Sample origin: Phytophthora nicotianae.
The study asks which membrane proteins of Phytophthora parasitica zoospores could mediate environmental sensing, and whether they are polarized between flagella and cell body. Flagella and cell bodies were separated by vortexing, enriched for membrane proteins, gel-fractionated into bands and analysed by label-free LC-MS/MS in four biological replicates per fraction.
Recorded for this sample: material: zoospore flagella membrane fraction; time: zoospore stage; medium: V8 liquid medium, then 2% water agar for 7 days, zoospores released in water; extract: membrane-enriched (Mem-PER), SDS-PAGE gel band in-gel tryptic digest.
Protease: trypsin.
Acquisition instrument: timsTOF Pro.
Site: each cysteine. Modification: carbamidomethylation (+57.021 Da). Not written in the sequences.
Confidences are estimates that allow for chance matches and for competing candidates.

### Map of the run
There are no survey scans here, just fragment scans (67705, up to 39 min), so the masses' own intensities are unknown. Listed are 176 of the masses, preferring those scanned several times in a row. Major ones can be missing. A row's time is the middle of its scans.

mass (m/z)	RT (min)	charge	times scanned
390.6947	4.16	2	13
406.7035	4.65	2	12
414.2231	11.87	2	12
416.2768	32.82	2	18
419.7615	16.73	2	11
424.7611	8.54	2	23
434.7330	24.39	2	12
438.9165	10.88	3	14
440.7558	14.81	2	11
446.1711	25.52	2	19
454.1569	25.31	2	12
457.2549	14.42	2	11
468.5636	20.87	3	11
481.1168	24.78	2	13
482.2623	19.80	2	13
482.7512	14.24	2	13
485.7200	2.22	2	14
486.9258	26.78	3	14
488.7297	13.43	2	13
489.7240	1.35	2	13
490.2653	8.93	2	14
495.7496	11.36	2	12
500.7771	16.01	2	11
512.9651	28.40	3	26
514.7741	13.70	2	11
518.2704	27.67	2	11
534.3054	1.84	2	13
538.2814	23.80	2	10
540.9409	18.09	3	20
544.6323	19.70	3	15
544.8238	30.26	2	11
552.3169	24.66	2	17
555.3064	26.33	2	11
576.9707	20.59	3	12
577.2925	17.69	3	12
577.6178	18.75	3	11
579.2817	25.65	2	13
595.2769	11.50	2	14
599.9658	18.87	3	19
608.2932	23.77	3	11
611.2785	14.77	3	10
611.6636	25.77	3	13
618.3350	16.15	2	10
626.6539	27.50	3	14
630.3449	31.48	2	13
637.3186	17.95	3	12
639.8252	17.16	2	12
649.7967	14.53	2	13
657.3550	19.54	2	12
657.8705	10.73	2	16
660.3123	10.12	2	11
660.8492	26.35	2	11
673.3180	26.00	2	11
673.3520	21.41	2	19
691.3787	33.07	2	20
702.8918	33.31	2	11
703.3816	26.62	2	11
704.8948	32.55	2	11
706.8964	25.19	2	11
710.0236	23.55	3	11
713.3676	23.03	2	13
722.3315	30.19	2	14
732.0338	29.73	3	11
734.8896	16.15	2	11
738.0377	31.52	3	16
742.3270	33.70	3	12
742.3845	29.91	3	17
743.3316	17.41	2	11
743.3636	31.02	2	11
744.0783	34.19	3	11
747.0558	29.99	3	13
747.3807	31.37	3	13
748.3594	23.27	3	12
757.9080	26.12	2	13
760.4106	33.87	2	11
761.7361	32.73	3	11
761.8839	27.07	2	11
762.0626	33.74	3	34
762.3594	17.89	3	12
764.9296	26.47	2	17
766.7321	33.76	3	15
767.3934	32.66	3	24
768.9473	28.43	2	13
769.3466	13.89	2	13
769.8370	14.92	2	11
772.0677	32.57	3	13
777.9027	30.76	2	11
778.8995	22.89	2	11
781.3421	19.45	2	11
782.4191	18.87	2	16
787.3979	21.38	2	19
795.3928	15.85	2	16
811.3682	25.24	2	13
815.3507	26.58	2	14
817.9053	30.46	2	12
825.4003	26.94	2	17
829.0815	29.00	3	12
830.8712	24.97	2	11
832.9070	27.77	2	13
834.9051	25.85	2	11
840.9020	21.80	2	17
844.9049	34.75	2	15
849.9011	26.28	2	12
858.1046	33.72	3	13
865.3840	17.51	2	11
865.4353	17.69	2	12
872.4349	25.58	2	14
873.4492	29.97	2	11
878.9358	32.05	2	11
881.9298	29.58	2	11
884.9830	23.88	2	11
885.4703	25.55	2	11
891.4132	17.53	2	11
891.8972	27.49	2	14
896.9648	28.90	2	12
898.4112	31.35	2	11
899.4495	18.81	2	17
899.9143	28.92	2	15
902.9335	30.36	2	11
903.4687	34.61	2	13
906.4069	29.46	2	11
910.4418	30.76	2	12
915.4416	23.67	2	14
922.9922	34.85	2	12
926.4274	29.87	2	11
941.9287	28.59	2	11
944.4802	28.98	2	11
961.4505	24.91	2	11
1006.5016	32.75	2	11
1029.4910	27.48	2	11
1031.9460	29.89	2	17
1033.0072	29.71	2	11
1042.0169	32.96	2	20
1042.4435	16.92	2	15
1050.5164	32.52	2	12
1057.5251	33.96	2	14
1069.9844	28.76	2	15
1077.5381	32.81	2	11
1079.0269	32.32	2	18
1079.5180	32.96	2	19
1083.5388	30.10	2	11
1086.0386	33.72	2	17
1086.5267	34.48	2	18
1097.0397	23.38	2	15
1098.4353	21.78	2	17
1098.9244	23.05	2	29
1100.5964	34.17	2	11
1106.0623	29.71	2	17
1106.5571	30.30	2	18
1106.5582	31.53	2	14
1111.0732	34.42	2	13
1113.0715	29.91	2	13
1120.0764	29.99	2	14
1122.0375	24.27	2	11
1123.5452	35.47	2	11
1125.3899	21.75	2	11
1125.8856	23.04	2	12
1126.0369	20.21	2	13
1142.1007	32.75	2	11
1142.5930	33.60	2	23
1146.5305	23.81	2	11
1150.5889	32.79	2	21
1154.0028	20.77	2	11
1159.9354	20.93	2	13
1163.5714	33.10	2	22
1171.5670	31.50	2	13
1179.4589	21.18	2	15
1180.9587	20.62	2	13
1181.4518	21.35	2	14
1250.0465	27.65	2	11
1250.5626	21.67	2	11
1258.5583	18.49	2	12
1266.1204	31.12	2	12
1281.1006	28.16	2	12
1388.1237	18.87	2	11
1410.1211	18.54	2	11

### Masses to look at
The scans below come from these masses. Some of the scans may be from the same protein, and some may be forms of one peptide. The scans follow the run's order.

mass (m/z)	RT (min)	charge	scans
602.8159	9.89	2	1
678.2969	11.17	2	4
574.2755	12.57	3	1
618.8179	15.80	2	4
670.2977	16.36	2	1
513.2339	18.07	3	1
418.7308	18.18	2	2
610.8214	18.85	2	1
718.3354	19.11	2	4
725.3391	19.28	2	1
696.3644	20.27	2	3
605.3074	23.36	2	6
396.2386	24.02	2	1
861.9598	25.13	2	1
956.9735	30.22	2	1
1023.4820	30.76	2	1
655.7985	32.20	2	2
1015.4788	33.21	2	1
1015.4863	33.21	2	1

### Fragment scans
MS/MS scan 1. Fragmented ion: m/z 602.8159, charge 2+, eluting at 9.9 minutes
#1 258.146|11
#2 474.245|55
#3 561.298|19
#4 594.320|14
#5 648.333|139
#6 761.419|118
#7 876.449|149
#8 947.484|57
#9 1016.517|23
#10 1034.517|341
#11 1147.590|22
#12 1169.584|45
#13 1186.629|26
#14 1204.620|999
Proposed sequence: GLSADLSEKER
Confidence in the match: 0.99
Also possible: -
Annotation: 1204.620 (p), 1034.517 (y9), 876.449 (y7), 648.333 (y5), 761.419 (y6), 947.484 (y8), 474.245 (y8++), 1147.590 (y10), 561.298 (y4), 258.146 (b3)

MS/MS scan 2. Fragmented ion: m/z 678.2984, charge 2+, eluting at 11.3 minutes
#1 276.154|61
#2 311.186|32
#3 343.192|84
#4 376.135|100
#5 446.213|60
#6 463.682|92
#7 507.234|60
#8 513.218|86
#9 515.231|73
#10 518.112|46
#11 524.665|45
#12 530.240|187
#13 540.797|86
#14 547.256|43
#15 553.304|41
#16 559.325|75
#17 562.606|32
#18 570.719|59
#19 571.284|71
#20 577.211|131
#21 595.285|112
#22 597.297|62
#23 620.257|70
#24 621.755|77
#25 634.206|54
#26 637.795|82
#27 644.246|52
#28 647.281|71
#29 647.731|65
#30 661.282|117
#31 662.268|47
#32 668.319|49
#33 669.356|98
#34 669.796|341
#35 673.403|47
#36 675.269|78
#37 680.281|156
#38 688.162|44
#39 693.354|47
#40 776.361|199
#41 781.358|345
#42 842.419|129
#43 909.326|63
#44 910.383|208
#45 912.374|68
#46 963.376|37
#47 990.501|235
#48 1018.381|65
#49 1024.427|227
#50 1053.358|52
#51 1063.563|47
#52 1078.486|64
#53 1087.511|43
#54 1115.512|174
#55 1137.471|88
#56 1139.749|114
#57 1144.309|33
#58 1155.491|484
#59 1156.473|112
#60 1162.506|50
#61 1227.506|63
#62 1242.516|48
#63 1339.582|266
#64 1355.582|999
Proposed sequence: LSMNEDAM[+15.9949]ATEK
Confidence in the match: 0.90
Also possible: -
Annotation: 1355.582 (p), 1024.427 (y9), 910.383 (y8), 595.285 (y5), 1137.471 (y10-H2O), 621.755 (y11++), 276.154 (y2), 446.213 (b4), 1242.516 (y11)

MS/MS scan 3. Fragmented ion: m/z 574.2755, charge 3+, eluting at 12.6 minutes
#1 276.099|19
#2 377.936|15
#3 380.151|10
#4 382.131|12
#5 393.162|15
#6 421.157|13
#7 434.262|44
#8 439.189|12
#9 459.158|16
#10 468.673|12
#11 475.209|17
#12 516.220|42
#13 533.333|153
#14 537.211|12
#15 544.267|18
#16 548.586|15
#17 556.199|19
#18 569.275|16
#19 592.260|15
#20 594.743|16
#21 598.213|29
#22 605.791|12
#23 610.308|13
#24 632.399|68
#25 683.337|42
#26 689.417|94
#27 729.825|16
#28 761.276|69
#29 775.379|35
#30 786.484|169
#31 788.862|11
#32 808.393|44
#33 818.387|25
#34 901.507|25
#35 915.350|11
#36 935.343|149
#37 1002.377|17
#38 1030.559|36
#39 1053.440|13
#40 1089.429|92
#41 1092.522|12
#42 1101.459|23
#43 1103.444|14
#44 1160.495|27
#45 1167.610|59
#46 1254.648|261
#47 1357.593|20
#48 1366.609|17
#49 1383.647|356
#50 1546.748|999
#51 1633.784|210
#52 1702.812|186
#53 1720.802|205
Proposed sequence: SSYESHEDPGVVSVTK
Confidence in the match: 0.99
Also possible: -
Annotation: 1546.748 (y14), 1254.648 (y12), 1633.784 (y15), 786.484 (y8), 533.333 (y5), 935.343 (b8), 689.417 (y7), 1089.429 (b10), 632.399 (y6), 1167.610 (y11), 434.262 (y4), 808.393 (y15-H2O++), 683.337 (y13-H2O++), 1030.559 (y10), 901.507 (y9), 594.743 (b11++), 380.151 (int SYE)

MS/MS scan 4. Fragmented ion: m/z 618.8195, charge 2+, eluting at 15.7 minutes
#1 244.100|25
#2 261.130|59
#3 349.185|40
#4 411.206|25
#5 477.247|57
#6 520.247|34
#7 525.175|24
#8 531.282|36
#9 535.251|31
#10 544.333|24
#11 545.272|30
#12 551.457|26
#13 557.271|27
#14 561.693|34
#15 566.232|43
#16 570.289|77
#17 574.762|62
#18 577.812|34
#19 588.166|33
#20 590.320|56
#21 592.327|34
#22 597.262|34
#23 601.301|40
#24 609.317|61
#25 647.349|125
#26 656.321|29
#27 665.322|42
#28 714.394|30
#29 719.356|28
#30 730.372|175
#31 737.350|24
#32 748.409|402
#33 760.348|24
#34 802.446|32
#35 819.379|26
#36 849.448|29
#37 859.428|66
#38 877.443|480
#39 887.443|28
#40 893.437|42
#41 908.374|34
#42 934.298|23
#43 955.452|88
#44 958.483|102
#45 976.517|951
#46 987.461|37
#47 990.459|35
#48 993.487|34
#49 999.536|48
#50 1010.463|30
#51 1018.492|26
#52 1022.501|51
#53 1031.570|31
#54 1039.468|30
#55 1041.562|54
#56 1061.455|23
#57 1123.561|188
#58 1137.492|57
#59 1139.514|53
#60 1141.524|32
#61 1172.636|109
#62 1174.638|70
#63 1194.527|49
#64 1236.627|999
Proposed sequence: LM[+15.9949]VETGLQSSR
Confidence in the match: 0.99
Also possible: -
Annotation: 976.517 (y9), 877.443 (y8), 748.409 (y7), 1123.561 (y10), 730.372 (y7-H2O), 647.349 (y6), 958.483 (y9-H2O), 859.428 (y8-H2O), 261.130 (b2), 477.247 (y4), 590.320 (y5), 349.185 (y3)

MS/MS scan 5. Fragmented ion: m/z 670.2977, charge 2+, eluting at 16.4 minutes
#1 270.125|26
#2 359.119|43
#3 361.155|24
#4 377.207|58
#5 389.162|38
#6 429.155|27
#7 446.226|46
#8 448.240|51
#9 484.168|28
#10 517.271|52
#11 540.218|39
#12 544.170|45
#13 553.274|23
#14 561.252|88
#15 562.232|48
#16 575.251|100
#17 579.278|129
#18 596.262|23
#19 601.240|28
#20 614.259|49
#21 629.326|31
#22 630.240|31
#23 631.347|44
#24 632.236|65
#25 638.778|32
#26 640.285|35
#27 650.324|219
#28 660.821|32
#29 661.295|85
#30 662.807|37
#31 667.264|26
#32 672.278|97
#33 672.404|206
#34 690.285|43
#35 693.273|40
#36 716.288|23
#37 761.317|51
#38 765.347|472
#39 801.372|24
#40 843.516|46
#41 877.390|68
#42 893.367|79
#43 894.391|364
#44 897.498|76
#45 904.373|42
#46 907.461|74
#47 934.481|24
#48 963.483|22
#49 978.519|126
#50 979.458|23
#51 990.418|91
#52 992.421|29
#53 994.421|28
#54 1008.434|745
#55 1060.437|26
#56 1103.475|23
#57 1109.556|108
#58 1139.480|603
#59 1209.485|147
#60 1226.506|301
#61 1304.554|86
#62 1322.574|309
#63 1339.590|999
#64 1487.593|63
Against scan 2, this peptide measures about 16.00 Da lighter. Moved by the same mass: scan 2's y5 to 579.278, y8 to 894.391, y9 to 1008.434, y11 to 1226.506.
Proposed sequence: LSMNEDAMATEK
Confidence in the match: 0.99
Also possible: -
Annotation: 1339.590 (p), 1008.434 (y9), 1139.480 (y10), 765.347 (y7), 894.391 (y8), 1226.506 (y11), 650.324 (y6), 1209.485 (y11-NH3), 579.278 (y5), 575.251 (b5), 672.278 (b6-H2O), 990.418 (y9-H2O), 661.295 (p-H2O++), 377.207 (y3), 761.317 (b7), 448.240 (y4), 359.119 (int NED), 690.285 (b6)

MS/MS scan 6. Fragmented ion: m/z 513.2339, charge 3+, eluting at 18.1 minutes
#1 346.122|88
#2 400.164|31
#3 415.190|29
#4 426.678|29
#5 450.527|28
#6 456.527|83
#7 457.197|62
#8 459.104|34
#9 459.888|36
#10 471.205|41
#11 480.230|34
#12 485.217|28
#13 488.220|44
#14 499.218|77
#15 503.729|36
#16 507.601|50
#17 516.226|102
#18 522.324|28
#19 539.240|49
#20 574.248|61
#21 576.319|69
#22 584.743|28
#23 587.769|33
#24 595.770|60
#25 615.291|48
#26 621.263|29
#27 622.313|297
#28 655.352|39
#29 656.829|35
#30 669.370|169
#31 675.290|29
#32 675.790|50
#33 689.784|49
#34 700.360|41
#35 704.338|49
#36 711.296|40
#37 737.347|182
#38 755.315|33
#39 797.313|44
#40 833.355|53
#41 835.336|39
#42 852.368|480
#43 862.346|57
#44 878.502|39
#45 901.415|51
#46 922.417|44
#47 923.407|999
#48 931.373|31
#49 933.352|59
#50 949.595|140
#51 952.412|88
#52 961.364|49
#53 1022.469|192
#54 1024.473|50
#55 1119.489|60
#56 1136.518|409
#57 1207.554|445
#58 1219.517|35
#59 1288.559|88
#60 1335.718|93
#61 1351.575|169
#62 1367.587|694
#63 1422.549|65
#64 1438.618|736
Proposed sequence: VACANVADDFYHR
Confidence in the match: 0.99
Also possible: -
Annotation: 923.407 (y7), 1438.618 (y12), 1367.587 (y11), 852.368 (y6), 1207.554 (y10), 1136.518 (y9), 622.313 (y4), 1022.469 (y8), 737.347 (y5), 516.226 (b5), 346.122 (int CAN), 1119.489 (y9-NH3), 595.770 (y10-NH3++), 675.790 (y11-NH3++), 615.291 (b6), 711.296 (y12-NH3++), 835.336 (y6-NH3), 675.290 (y11-H2O++)

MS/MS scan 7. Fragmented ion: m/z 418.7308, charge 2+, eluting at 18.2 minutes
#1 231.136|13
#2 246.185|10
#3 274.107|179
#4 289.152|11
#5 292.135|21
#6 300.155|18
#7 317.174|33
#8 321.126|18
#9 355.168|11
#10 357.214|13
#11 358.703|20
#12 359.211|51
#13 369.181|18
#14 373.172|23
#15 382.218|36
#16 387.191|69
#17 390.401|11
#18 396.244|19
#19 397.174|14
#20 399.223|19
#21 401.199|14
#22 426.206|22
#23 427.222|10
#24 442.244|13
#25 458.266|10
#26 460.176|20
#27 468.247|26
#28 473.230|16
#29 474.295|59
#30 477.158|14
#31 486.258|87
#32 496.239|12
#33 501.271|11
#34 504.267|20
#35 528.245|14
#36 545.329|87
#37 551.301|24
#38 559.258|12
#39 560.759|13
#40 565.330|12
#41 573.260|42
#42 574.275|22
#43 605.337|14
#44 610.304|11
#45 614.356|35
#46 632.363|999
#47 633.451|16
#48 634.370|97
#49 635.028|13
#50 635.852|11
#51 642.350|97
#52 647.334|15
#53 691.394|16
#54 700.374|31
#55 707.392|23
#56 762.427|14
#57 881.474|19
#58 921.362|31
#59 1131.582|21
Proposed sequence: GFSADIVK
Confidence in the match: 0.60
Also possible: other (0.40)
Annotation: 632.363 (y6), 274.107 (int SAD), 545.329 (y5), 387.191 (int SADI), 474.295 (y4), 573.260 (b6-H2O), 614.356 (y6-H2O), 292.135 (b3), 460.176 (b5-H2O), 399.223 (int ADIV), 300.155 (int ADI), 246.185 (y2)

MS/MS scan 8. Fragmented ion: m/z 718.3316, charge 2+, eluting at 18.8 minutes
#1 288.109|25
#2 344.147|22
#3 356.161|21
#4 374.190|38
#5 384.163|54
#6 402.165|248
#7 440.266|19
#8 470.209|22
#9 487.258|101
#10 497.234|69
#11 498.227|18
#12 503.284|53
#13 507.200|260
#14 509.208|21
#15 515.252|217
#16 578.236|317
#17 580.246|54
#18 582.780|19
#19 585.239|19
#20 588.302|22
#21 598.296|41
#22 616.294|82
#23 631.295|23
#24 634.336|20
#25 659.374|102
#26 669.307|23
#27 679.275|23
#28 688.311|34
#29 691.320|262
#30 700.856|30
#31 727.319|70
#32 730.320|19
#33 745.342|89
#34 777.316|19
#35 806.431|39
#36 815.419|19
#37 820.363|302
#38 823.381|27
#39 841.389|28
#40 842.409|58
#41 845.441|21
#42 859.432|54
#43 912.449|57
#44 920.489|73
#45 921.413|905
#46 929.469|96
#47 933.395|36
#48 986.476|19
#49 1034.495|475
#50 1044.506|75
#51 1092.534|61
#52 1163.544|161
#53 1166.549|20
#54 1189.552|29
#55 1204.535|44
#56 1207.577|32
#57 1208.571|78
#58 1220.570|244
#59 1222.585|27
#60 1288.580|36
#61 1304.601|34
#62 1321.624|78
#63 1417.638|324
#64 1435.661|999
Proposed sequence: NTGEITELAGCDR
Confidence in the match: 0.99
Also possible: -
Annotation: 1435.661 (p), 921.413 (y8), 1034.495 (y9), 578.236 (y5), 820.363 (y7), 691.320 (y6), 507.200 (y4), 402.165 (b4), 1220.570 (y11), 515.252 (b5), 1163.544 (y10), 929.469 (b9), 745.342 (b7), 616.294 (b6), 1321.624 (y12), 727.319 (b7-H2O), 497.234 (b5-H2O), 912.449 (b9-NH3), 1304.601 (y12-NH3), 841.389 (b8-NH3), 588.302 (a6), 986.476 (b10), 498.227 (b5-NH3)

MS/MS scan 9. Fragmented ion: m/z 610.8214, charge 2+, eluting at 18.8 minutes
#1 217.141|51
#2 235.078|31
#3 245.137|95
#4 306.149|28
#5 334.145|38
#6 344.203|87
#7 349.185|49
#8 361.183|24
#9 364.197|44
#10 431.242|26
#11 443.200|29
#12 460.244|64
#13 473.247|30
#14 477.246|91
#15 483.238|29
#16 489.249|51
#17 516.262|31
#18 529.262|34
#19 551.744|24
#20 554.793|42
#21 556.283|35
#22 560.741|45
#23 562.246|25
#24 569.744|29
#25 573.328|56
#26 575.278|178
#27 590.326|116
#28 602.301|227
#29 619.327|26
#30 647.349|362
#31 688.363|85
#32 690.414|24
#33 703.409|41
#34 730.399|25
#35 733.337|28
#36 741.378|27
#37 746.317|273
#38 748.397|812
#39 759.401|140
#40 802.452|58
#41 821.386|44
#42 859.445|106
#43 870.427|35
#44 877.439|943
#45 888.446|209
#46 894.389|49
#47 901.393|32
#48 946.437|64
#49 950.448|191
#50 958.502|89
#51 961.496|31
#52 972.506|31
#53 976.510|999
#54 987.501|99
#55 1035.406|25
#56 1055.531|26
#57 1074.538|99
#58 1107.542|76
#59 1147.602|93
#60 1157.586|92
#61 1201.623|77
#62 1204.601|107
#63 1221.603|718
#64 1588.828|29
Relative to scan 4, the neutral mass is about 16.00 Da lighter. Shared peaks include that scan's y3, y4, y5, y6, y7, y8 and y9. Shifted by that mass: that scan's y10 to 1107.542.
Proposed sequence: LMVETGLQSSR
Confidence in the match: 0.99
Also possible: -
Annotation: 976.510 (y9), 877.439 (y8), 748.397 (y7), 647.349 (y6), 602.301 (p-NH3++), 590.326 (y5), 477.246 (y4), 958.502 (y9-H2O), 344.203 (b3), 1107.542 (y10), 217.141 (a2), 349.185 (y3), 556.283 (b5-H2O), 473.247 (b4)

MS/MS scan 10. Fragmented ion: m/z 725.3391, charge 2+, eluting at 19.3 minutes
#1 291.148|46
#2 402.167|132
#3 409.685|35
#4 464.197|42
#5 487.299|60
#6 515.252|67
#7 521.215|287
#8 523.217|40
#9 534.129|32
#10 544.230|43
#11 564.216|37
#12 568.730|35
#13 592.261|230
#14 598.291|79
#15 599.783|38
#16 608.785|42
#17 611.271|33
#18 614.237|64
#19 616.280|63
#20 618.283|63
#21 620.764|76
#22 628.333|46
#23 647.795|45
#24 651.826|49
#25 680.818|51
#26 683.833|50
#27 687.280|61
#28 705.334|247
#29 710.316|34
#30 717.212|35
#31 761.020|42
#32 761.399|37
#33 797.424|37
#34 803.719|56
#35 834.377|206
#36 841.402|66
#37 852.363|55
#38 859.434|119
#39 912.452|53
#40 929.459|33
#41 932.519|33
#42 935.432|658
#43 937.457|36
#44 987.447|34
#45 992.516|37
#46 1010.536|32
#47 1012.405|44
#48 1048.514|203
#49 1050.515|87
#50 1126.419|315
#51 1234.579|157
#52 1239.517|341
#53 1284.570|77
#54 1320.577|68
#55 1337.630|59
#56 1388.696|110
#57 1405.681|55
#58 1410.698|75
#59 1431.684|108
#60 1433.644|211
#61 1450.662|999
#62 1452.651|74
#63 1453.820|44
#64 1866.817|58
Proposed sequence: no confident match

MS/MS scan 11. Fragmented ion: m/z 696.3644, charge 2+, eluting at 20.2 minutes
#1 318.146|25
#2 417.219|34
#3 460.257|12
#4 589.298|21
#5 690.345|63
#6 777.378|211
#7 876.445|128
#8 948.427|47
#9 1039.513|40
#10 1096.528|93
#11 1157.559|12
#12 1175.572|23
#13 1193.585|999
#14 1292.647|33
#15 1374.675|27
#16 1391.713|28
Proposed sequence: VVPGYVSTEVDAR
Confidence in the match: 0.99
Also possible: -
Annotation: 1193.585 (y11), 777.378 (y7), 876.445 (y8), 1096.528 (y10), 690.345 (y6), 1039.513 (y9), 1292.647 (y12), 318.146 (int PGY), 1175.572 (y11-H2O), 589.298 (y5), 460.257 (y4)

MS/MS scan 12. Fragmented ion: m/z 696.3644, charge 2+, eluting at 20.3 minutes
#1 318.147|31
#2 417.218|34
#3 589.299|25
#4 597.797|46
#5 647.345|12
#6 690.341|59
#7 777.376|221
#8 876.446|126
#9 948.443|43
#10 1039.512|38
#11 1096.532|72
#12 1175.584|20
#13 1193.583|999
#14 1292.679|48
The same precursor as scan 11 and at about the same time. The peaks in common include that scan's y5, y6, y7, y8, y9, y10 and y11.
Proposed sequence: VVPGYVSTEVDAR
Confidence in the match: 0.99
Also possible: -
Annotation: 1193.583 (y11), 777.376 (y7), 876.446 (y8), 1096.532 (y10), 690.341 (y6), 1039.512 (y9), 417.218 (int VPGY), 318.147 (int PGY), 589.299 (y5), 1175.584 (y11-H2O)

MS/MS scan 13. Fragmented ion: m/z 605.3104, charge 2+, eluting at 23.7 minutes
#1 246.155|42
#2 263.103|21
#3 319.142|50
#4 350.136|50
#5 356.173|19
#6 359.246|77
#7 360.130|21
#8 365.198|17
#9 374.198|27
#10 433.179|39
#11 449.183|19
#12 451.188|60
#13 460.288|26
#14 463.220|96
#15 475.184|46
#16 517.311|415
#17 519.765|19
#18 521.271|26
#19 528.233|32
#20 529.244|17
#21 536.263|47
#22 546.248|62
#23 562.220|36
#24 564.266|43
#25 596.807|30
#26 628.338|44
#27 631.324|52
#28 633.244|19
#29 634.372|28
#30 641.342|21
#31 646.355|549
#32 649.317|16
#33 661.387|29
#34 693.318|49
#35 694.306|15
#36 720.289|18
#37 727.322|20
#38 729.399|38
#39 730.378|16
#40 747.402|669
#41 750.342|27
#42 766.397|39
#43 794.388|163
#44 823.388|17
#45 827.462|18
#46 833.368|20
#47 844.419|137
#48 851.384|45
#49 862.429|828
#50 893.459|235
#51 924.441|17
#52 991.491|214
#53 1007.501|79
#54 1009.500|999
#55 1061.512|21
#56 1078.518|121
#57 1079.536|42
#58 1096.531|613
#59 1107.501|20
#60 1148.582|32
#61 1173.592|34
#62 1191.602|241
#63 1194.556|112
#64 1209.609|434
Proposed sequence: LSFDTEGTIAR
Confidence in the match: 0.99
Also possible: -
Annotation: 1009.500 (y9), 862.429 (y8), 747.402 (y7), 1096.531 (y10), 646.355 (y6), 1209.609 (p), 517.311 (y5), 991.491 (y9-H2O), 844.419 (y8-H2O), 1078.518 (y10-H2O), 463.220 (b4), 359.246 (y3), 546.248 (b5-H2O), 350.136 (int SFD), 693.318 (b6), 851.384 (b8), 628.338 (y6-H2O), 564.266 (b5), 246.155 (y2), 729.399 (y7-H2O), 596.807 (p-NH3++), 374.198 (y7++), 750.342 (b7), 460.288 (y4), 263.103 (int FD), 833.368 (b8-H2O), 365.198 (y7-H2O++), 823.388 (a8), 730.378 (y7-NH3)

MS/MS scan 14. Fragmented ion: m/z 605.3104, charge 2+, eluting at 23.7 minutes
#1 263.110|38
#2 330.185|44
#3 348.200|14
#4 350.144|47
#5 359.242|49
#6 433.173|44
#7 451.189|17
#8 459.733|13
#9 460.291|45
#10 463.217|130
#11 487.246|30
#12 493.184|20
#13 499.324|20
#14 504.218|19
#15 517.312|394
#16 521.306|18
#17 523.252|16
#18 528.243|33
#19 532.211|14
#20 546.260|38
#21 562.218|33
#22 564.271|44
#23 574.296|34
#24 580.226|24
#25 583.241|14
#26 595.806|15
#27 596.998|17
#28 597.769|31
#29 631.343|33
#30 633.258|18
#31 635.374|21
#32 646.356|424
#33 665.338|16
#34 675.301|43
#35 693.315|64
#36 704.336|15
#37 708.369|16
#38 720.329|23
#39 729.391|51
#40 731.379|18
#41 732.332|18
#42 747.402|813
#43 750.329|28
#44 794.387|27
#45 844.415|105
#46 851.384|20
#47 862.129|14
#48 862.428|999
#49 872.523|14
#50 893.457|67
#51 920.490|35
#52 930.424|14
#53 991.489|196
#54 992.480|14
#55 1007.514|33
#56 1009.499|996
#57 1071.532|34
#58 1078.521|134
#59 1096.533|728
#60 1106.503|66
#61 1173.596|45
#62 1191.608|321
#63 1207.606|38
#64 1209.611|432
The same precursor as scan 13 and at about the same time. Shared peaks include scan 13's y3, y4, y5, y6, y7, y8, y9 and y10.
Proposed sequence: LSFDTEGTIAR
Confidence in the match: 0.99
Also possible: -
Annotation: 862.428 (y8), 1009.499 (y9), 747.402 (y7), 1096.533 (y10), 1209.611 (p), 646.356 (y6), 517.312 (y5), 991.489 (y9-H2O), 1078.521 (y10-H2O), 463.217 (b4), 844.415 (y8-H2O), 693.315 (b6), 729.391 (y7-H2O), 359.242 (y3), 460.291 (y4), 564.271 (b5), 330.185 (b3-H2O), 675.301 (b6-H2O), 546.260 (b5-H2O), 750.329 (b7), 851.384 (b8), 732.332 (b7-H2O), 992.480 (y9-NH3)

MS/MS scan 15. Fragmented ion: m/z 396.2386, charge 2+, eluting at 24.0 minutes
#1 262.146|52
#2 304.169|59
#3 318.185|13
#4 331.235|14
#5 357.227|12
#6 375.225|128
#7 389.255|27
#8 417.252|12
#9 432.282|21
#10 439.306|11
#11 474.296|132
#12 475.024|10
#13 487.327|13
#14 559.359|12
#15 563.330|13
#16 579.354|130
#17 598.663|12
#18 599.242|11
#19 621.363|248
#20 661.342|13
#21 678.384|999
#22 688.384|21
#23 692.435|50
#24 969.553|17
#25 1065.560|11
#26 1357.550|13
Proposed sequence: LGFVIDK
Confidence in the match: 0.95
Also possible: -
Annotation: 678.384 (y6), 621.363 (y5), 474.296 (y4), 375.225 (y3), 304.169 (int GFV), 389.255 (a4), 318.185 (b3), 417.252 (b4)

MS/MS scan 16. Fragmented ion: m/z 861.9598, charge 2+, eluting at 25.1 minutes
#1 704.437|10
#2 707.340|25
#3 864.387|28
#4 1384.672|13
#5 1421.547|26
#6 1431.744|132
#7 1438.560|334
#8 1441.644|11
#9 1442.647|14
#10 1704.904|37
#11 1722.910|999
Proposed sequence: YKPQDATTNPSLLFK
Confidence in the match: 0.60
Also possible: other (0.40)
Annotation: 1722.910 (p), 1431.744 (y13), 704.437 (y6)

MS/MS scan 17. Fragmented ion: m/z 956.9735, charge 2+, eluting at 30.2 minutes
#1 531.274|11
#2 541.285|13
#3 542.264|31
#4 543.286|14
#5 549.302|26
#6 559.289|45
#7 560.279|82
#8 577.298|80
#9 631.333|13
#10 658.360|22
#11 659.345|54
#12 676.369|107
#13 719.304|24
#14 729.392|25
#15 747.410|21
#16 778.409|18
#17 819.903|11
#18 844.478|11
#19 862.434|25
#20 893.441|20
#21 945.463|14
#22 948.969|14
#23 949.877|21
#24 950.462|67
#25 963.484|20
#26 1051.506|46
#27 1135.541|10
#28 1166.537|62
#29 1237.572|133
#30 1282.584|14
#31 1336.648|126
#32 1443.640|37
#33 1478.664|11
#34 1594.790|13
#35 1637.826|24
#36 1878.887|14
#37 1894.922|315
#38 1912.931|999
Proposed sequence: QFTTVVADTGDFEQINK
Confidence in the match: 0.99
Also possible: -
Annotation: 1912.931 (p), 1237.572 (y11), 1336.648 (y12), 676.369 (b6), 560.279 (b5-NH3), 577.298 (b5), 950.462 (y8), 1166.537 (y10), 659.345 (b6-NH3), 1051.506 (y9), 559.289 (b5-H2O), 549.302 (a5), 729.392 (b7-H2O), 862.434 (b8), 1637.826 (y15), 658.360 (b6-H2O), 747.410 (b7), 893.441 (y7), 963.484 (b9), 778.409 (y6), 1282.584 (b12), 945.463 (b9-H2O), 631.333 (y5), 1135.541 (b11)

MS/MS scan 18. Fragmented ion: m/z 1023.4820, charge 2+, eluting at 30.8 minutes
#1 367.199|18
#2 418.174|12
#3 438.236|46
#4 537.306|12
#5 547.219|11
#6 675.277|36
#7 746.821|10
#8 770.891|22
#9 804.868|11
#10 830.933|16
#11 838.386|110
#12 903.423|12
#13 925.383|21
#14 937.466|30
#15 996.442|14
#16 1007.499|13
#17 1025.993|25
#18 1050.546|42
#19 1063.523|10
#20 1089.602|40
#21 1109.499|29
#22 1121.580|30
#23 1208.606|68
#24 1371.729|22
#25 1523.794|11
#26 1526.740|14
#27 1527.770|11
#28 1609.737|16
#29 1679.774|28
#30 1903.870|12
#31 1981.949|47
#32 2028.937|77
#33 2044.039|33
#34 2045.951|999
Proposed sequence: AAQM[+15.9949]EQYSALVDDAVAYGK
Confidence in the match: 0.99
Also possible: -
Annotation: 2045.951 (p), 838.386 (y8), 1208.606 (y12), 438.236 (y4), 1050.546 (y10), 675.277 (b6), 1121.580 (y11), 937.466 (y9), 1109.499 (b10), 1679.774 (b16), 925.383 (b8), 367.199 (y3), 1903.870 (y17), 418.174 (b4), 537.306 (y5), 547.219 (b5)

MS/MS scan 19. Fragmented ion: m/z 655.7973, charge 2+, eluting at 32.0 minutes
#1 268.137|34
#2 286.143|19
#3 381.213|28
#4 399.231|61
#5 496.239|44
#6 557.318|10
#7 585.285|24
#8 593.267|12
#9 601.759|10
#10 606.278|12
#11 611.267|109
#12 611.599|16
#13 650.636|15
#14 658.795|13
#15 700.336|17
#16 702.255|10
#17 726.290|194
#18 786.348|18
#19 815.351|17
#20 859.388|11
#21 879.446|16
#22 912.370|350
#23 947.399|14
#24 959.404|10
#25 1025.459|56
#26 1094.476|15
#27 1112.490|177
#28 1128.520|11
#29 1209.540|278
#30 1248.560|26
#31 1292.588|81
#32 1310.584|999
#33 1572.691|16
Proposed sequence: TPSIWDEFCR
Confidence in the match: 0.99
Also possible: -
Annotation: 912.370 (y6), 1209.540 (y9), 726.290 (y5), 1112.490 (y8), 611.267 (y4), 399.231 (b4), 1025.459 (y7), 381.213 (b4-H2O), 286.143 (b3), 700.336 (b6), 1094.476 (y8-H2O)

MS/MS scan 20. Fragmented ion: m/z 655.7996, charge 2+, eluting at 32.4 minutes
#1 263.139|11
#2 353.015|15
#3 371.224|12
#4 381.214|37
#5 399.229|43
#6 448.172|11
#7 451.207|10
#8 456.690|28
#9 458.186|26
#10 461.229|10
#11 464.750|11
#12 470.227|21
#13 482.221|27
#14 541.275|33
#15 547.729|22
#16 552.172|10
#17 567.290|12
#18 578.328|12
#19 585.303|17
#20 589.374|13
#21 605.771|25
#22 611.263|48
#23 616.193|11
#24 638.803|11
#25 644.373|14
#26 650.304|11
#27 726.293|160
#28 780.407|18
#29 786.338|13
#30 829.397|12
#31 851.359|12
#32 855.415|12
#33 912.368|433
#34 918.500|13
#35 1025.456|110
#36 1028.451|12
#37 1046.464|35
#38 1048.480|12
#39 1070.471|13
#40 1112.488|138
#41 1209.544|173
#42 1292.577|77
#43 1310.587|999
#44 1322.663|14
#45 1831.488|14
The same precursor as scan 19 and at about the same time. Recurring here: scan 19's b4, y4, y5, y6, y7, y8 and y9.
Proposed sequence: TPSIWDEFCR
Confidence in the match: 0.99
Also possible: -
Annotation: 1310.587 (p), 912.368 (y6), 1209.544 (y9), 726.293 (y5), 1112.488 (y8), 1025.456 (y7), 611.263 (y4), 399.229 (b4), 381.214 (b4-H2O), 456.690 (y6++), 482.221 (y3), 585.303 (b5), 567.290 (b5-H2O), 448.172 (y6-NH3++)

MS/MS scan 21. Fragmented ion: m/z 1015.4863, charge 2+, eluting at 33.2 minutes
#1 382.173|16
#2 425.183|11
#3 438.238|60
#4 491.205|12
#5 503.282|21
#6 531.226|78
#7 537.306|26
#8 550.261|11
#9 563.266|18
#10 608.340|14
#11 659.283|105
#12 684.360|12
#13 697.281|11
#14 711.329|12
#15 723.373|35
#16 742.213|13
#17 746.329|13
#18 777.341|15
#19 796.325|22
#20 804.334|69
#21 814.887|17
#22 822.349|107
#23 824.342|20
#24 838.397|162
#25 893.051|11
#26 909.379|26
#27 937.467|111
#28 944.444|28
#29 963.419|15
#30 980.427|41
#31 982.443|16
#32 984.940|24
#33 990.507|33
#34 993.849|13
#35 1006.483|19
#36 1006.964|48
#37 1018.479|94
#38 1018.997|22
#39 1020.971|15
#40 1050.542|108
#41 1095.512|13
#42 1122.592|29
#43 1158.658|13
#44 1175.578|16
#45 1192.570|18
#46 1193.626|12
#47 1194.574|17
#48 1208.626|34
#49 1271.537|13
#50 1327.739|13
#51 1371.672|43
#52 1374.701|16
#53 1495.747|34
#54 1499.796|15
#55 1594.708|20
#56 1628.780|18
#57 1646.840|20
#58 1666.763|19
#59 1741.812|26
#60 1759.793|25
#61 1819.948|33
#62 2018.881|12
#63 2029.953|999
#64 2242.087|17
Relative to scan 18, this peptide measures about 15.99 Da lighter. Shared peaks include that scan's y4, y5, y8, y9, y10 and y12. Shifted by that mass: scan 18's b5 to 531.226, b6 to 659.283, b8 to 909.379.
Proposed sequence: AAQMEQYSALVDDAVAYGK
Confidence in the match: 0.99
Also possible: -
Annotation: 2029.953 (p), 838.397 (y8), 937.467 (y9), 1050.542 (y10), 822.349 (b7), 659.283 (b6), 531.226 (b5), 804.334 (b7-H2O), 438.238 (y4), 1006.964 (p-NH3++), 1371.672 (y13), 980.427 (b9), 723.373 (y7), 1208.626 (y12), 944.444 (y17++), 1741.812 (y16-H2O), 537.306 (y5), 909.379 (b8), 1006.483 (p-H2O++), 1628.780 (y15), 1192.570 (b11), 814.887 (y15++), 608.340 (y6)

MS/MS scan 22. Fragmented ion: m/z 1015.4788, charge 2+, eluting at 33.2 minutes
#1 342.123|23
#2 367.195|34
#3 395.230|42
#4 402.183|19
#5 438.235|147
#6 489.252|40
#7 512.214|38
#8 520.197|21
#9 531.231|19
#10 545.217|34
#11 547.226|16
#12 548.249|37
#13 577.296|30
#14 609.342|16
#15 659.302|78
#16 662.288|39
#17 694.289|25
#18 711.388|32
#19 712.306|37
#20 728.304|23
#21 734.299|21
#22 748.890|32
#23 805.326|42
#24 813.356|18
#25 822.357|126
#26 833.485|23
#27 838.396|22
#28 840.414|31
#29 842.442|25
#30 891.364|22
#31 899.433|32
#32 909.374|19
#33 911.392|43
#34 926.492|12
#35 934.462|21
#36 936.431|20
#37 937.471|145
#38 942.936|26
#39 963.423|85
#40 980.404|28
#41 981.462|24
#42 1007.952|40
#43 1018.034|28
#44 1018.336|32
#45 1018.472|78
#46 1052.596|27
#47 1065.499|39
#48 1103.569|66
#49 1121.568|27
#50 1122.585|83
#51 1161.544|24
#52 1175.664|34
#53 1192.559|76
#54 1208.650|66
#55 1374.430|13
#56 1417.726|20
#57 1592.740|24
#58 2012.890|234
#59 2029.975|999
Same precursor as scan 21 and at about the same time. Shared peaks include that scan's b5, b7, b8, b11, y4, y8 and y9.
Proposed sequence: AAQMEQYSALVDDAVAYGK
Confidence in the match: 0.99
Also possible: -
Annotation: 438.235 (y4), 937.471 (y9), 822.357 (b7), 1192.559 (b11), 1103.569 (y11-H2O), 805.326 (b7-NH3), 367.195 (y3), 980.404 (b9), 1121.568 (y11), 1592.740 (b15), 838.396 (y8), 891.364 (b8-H2O), 909.374 (b8), 402.183 (b4), 531.231 (b5)

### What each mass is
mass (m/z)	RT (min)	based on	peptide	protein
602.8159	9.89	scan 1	GLSADLSEKER	Transaldolase (W2LGM5)
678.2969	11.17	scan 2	LSMNEDAM[+15.9949]ATEK	Transaldolase (W2LGM5)
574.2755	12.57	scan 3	SSYESHEDPGVVSVTK	Transaldolase (W2LGM5)
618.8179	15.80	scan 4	LM[+15.9949]VETGLQSSR	Beta-galactosidase (W2L560)
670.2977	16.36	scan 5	LSMNEDAMATEK	Transaldolase (W2LGM5)
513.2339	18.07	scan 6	VACANVADDFYHR	Beta-galactosidase (W2L560)
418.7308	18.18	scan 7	GFSADIVK (uncertain)	Transaldolase (W2LGM5), if the peptide is right
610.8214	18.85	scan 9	LMVETGLQSSR	Beta-galactosidase (W2L560)
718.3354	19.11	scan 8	NTGEITELAGCDR	Transaldolase (W2LGM5)
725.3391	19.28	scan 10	unassigned	-
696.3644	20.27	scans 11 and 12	VVPGYVSTEVDAR	Transaldolase (W2LGM5)
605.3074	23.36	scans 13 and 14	LSFDTEGTIAR	Transaldolase (W2LGM5)
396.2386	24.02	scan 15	LGFVIDK	Transaldolase (W2LGM5)
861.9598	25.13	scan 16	YKPQDATTNPSLLFK (uncertain)	Transaldolase (W2LGM5), if the peptide is right
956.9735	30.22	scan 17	QFTTVVADTGDFEQINK	Transaldolase (W2LGM5)
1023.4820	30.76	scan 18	AAQM[+15.9949]EQYSALVDDAVAYGK	Transaldolase (W2LGM5)
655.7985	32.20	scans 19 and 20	TPSIWDEFCR	Beta-galactosidase (W2L560)
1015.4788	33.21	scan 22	AAQMEQYSALVDDAVAYGK	Transaldolase (W2LGM5)
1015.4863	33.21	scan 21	AAQMEQYSALVDDAVAYGK	Transaldolase (W2LGM5)

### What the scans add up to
- Scans 1, 2, 3, 5, 8, 11, 12, 13, 14, 15, 17, 18, 21 and 22: 9 peptides of Transaldolase (AM587_10015854, W2LGM5). These scans cover residues 20-36, 52-88, 100-123, 205-220, 241-253 and 298-309 of its 334 residues. Scans 7 and 16 may belong here too.
- Scans 4, 6, 9, 19 and 20: 3 peptides of Beta-galactosidase (L917_09217, W2L560). These scans cover residues 50-59, 66-78 and 85-95 of its 589 residues.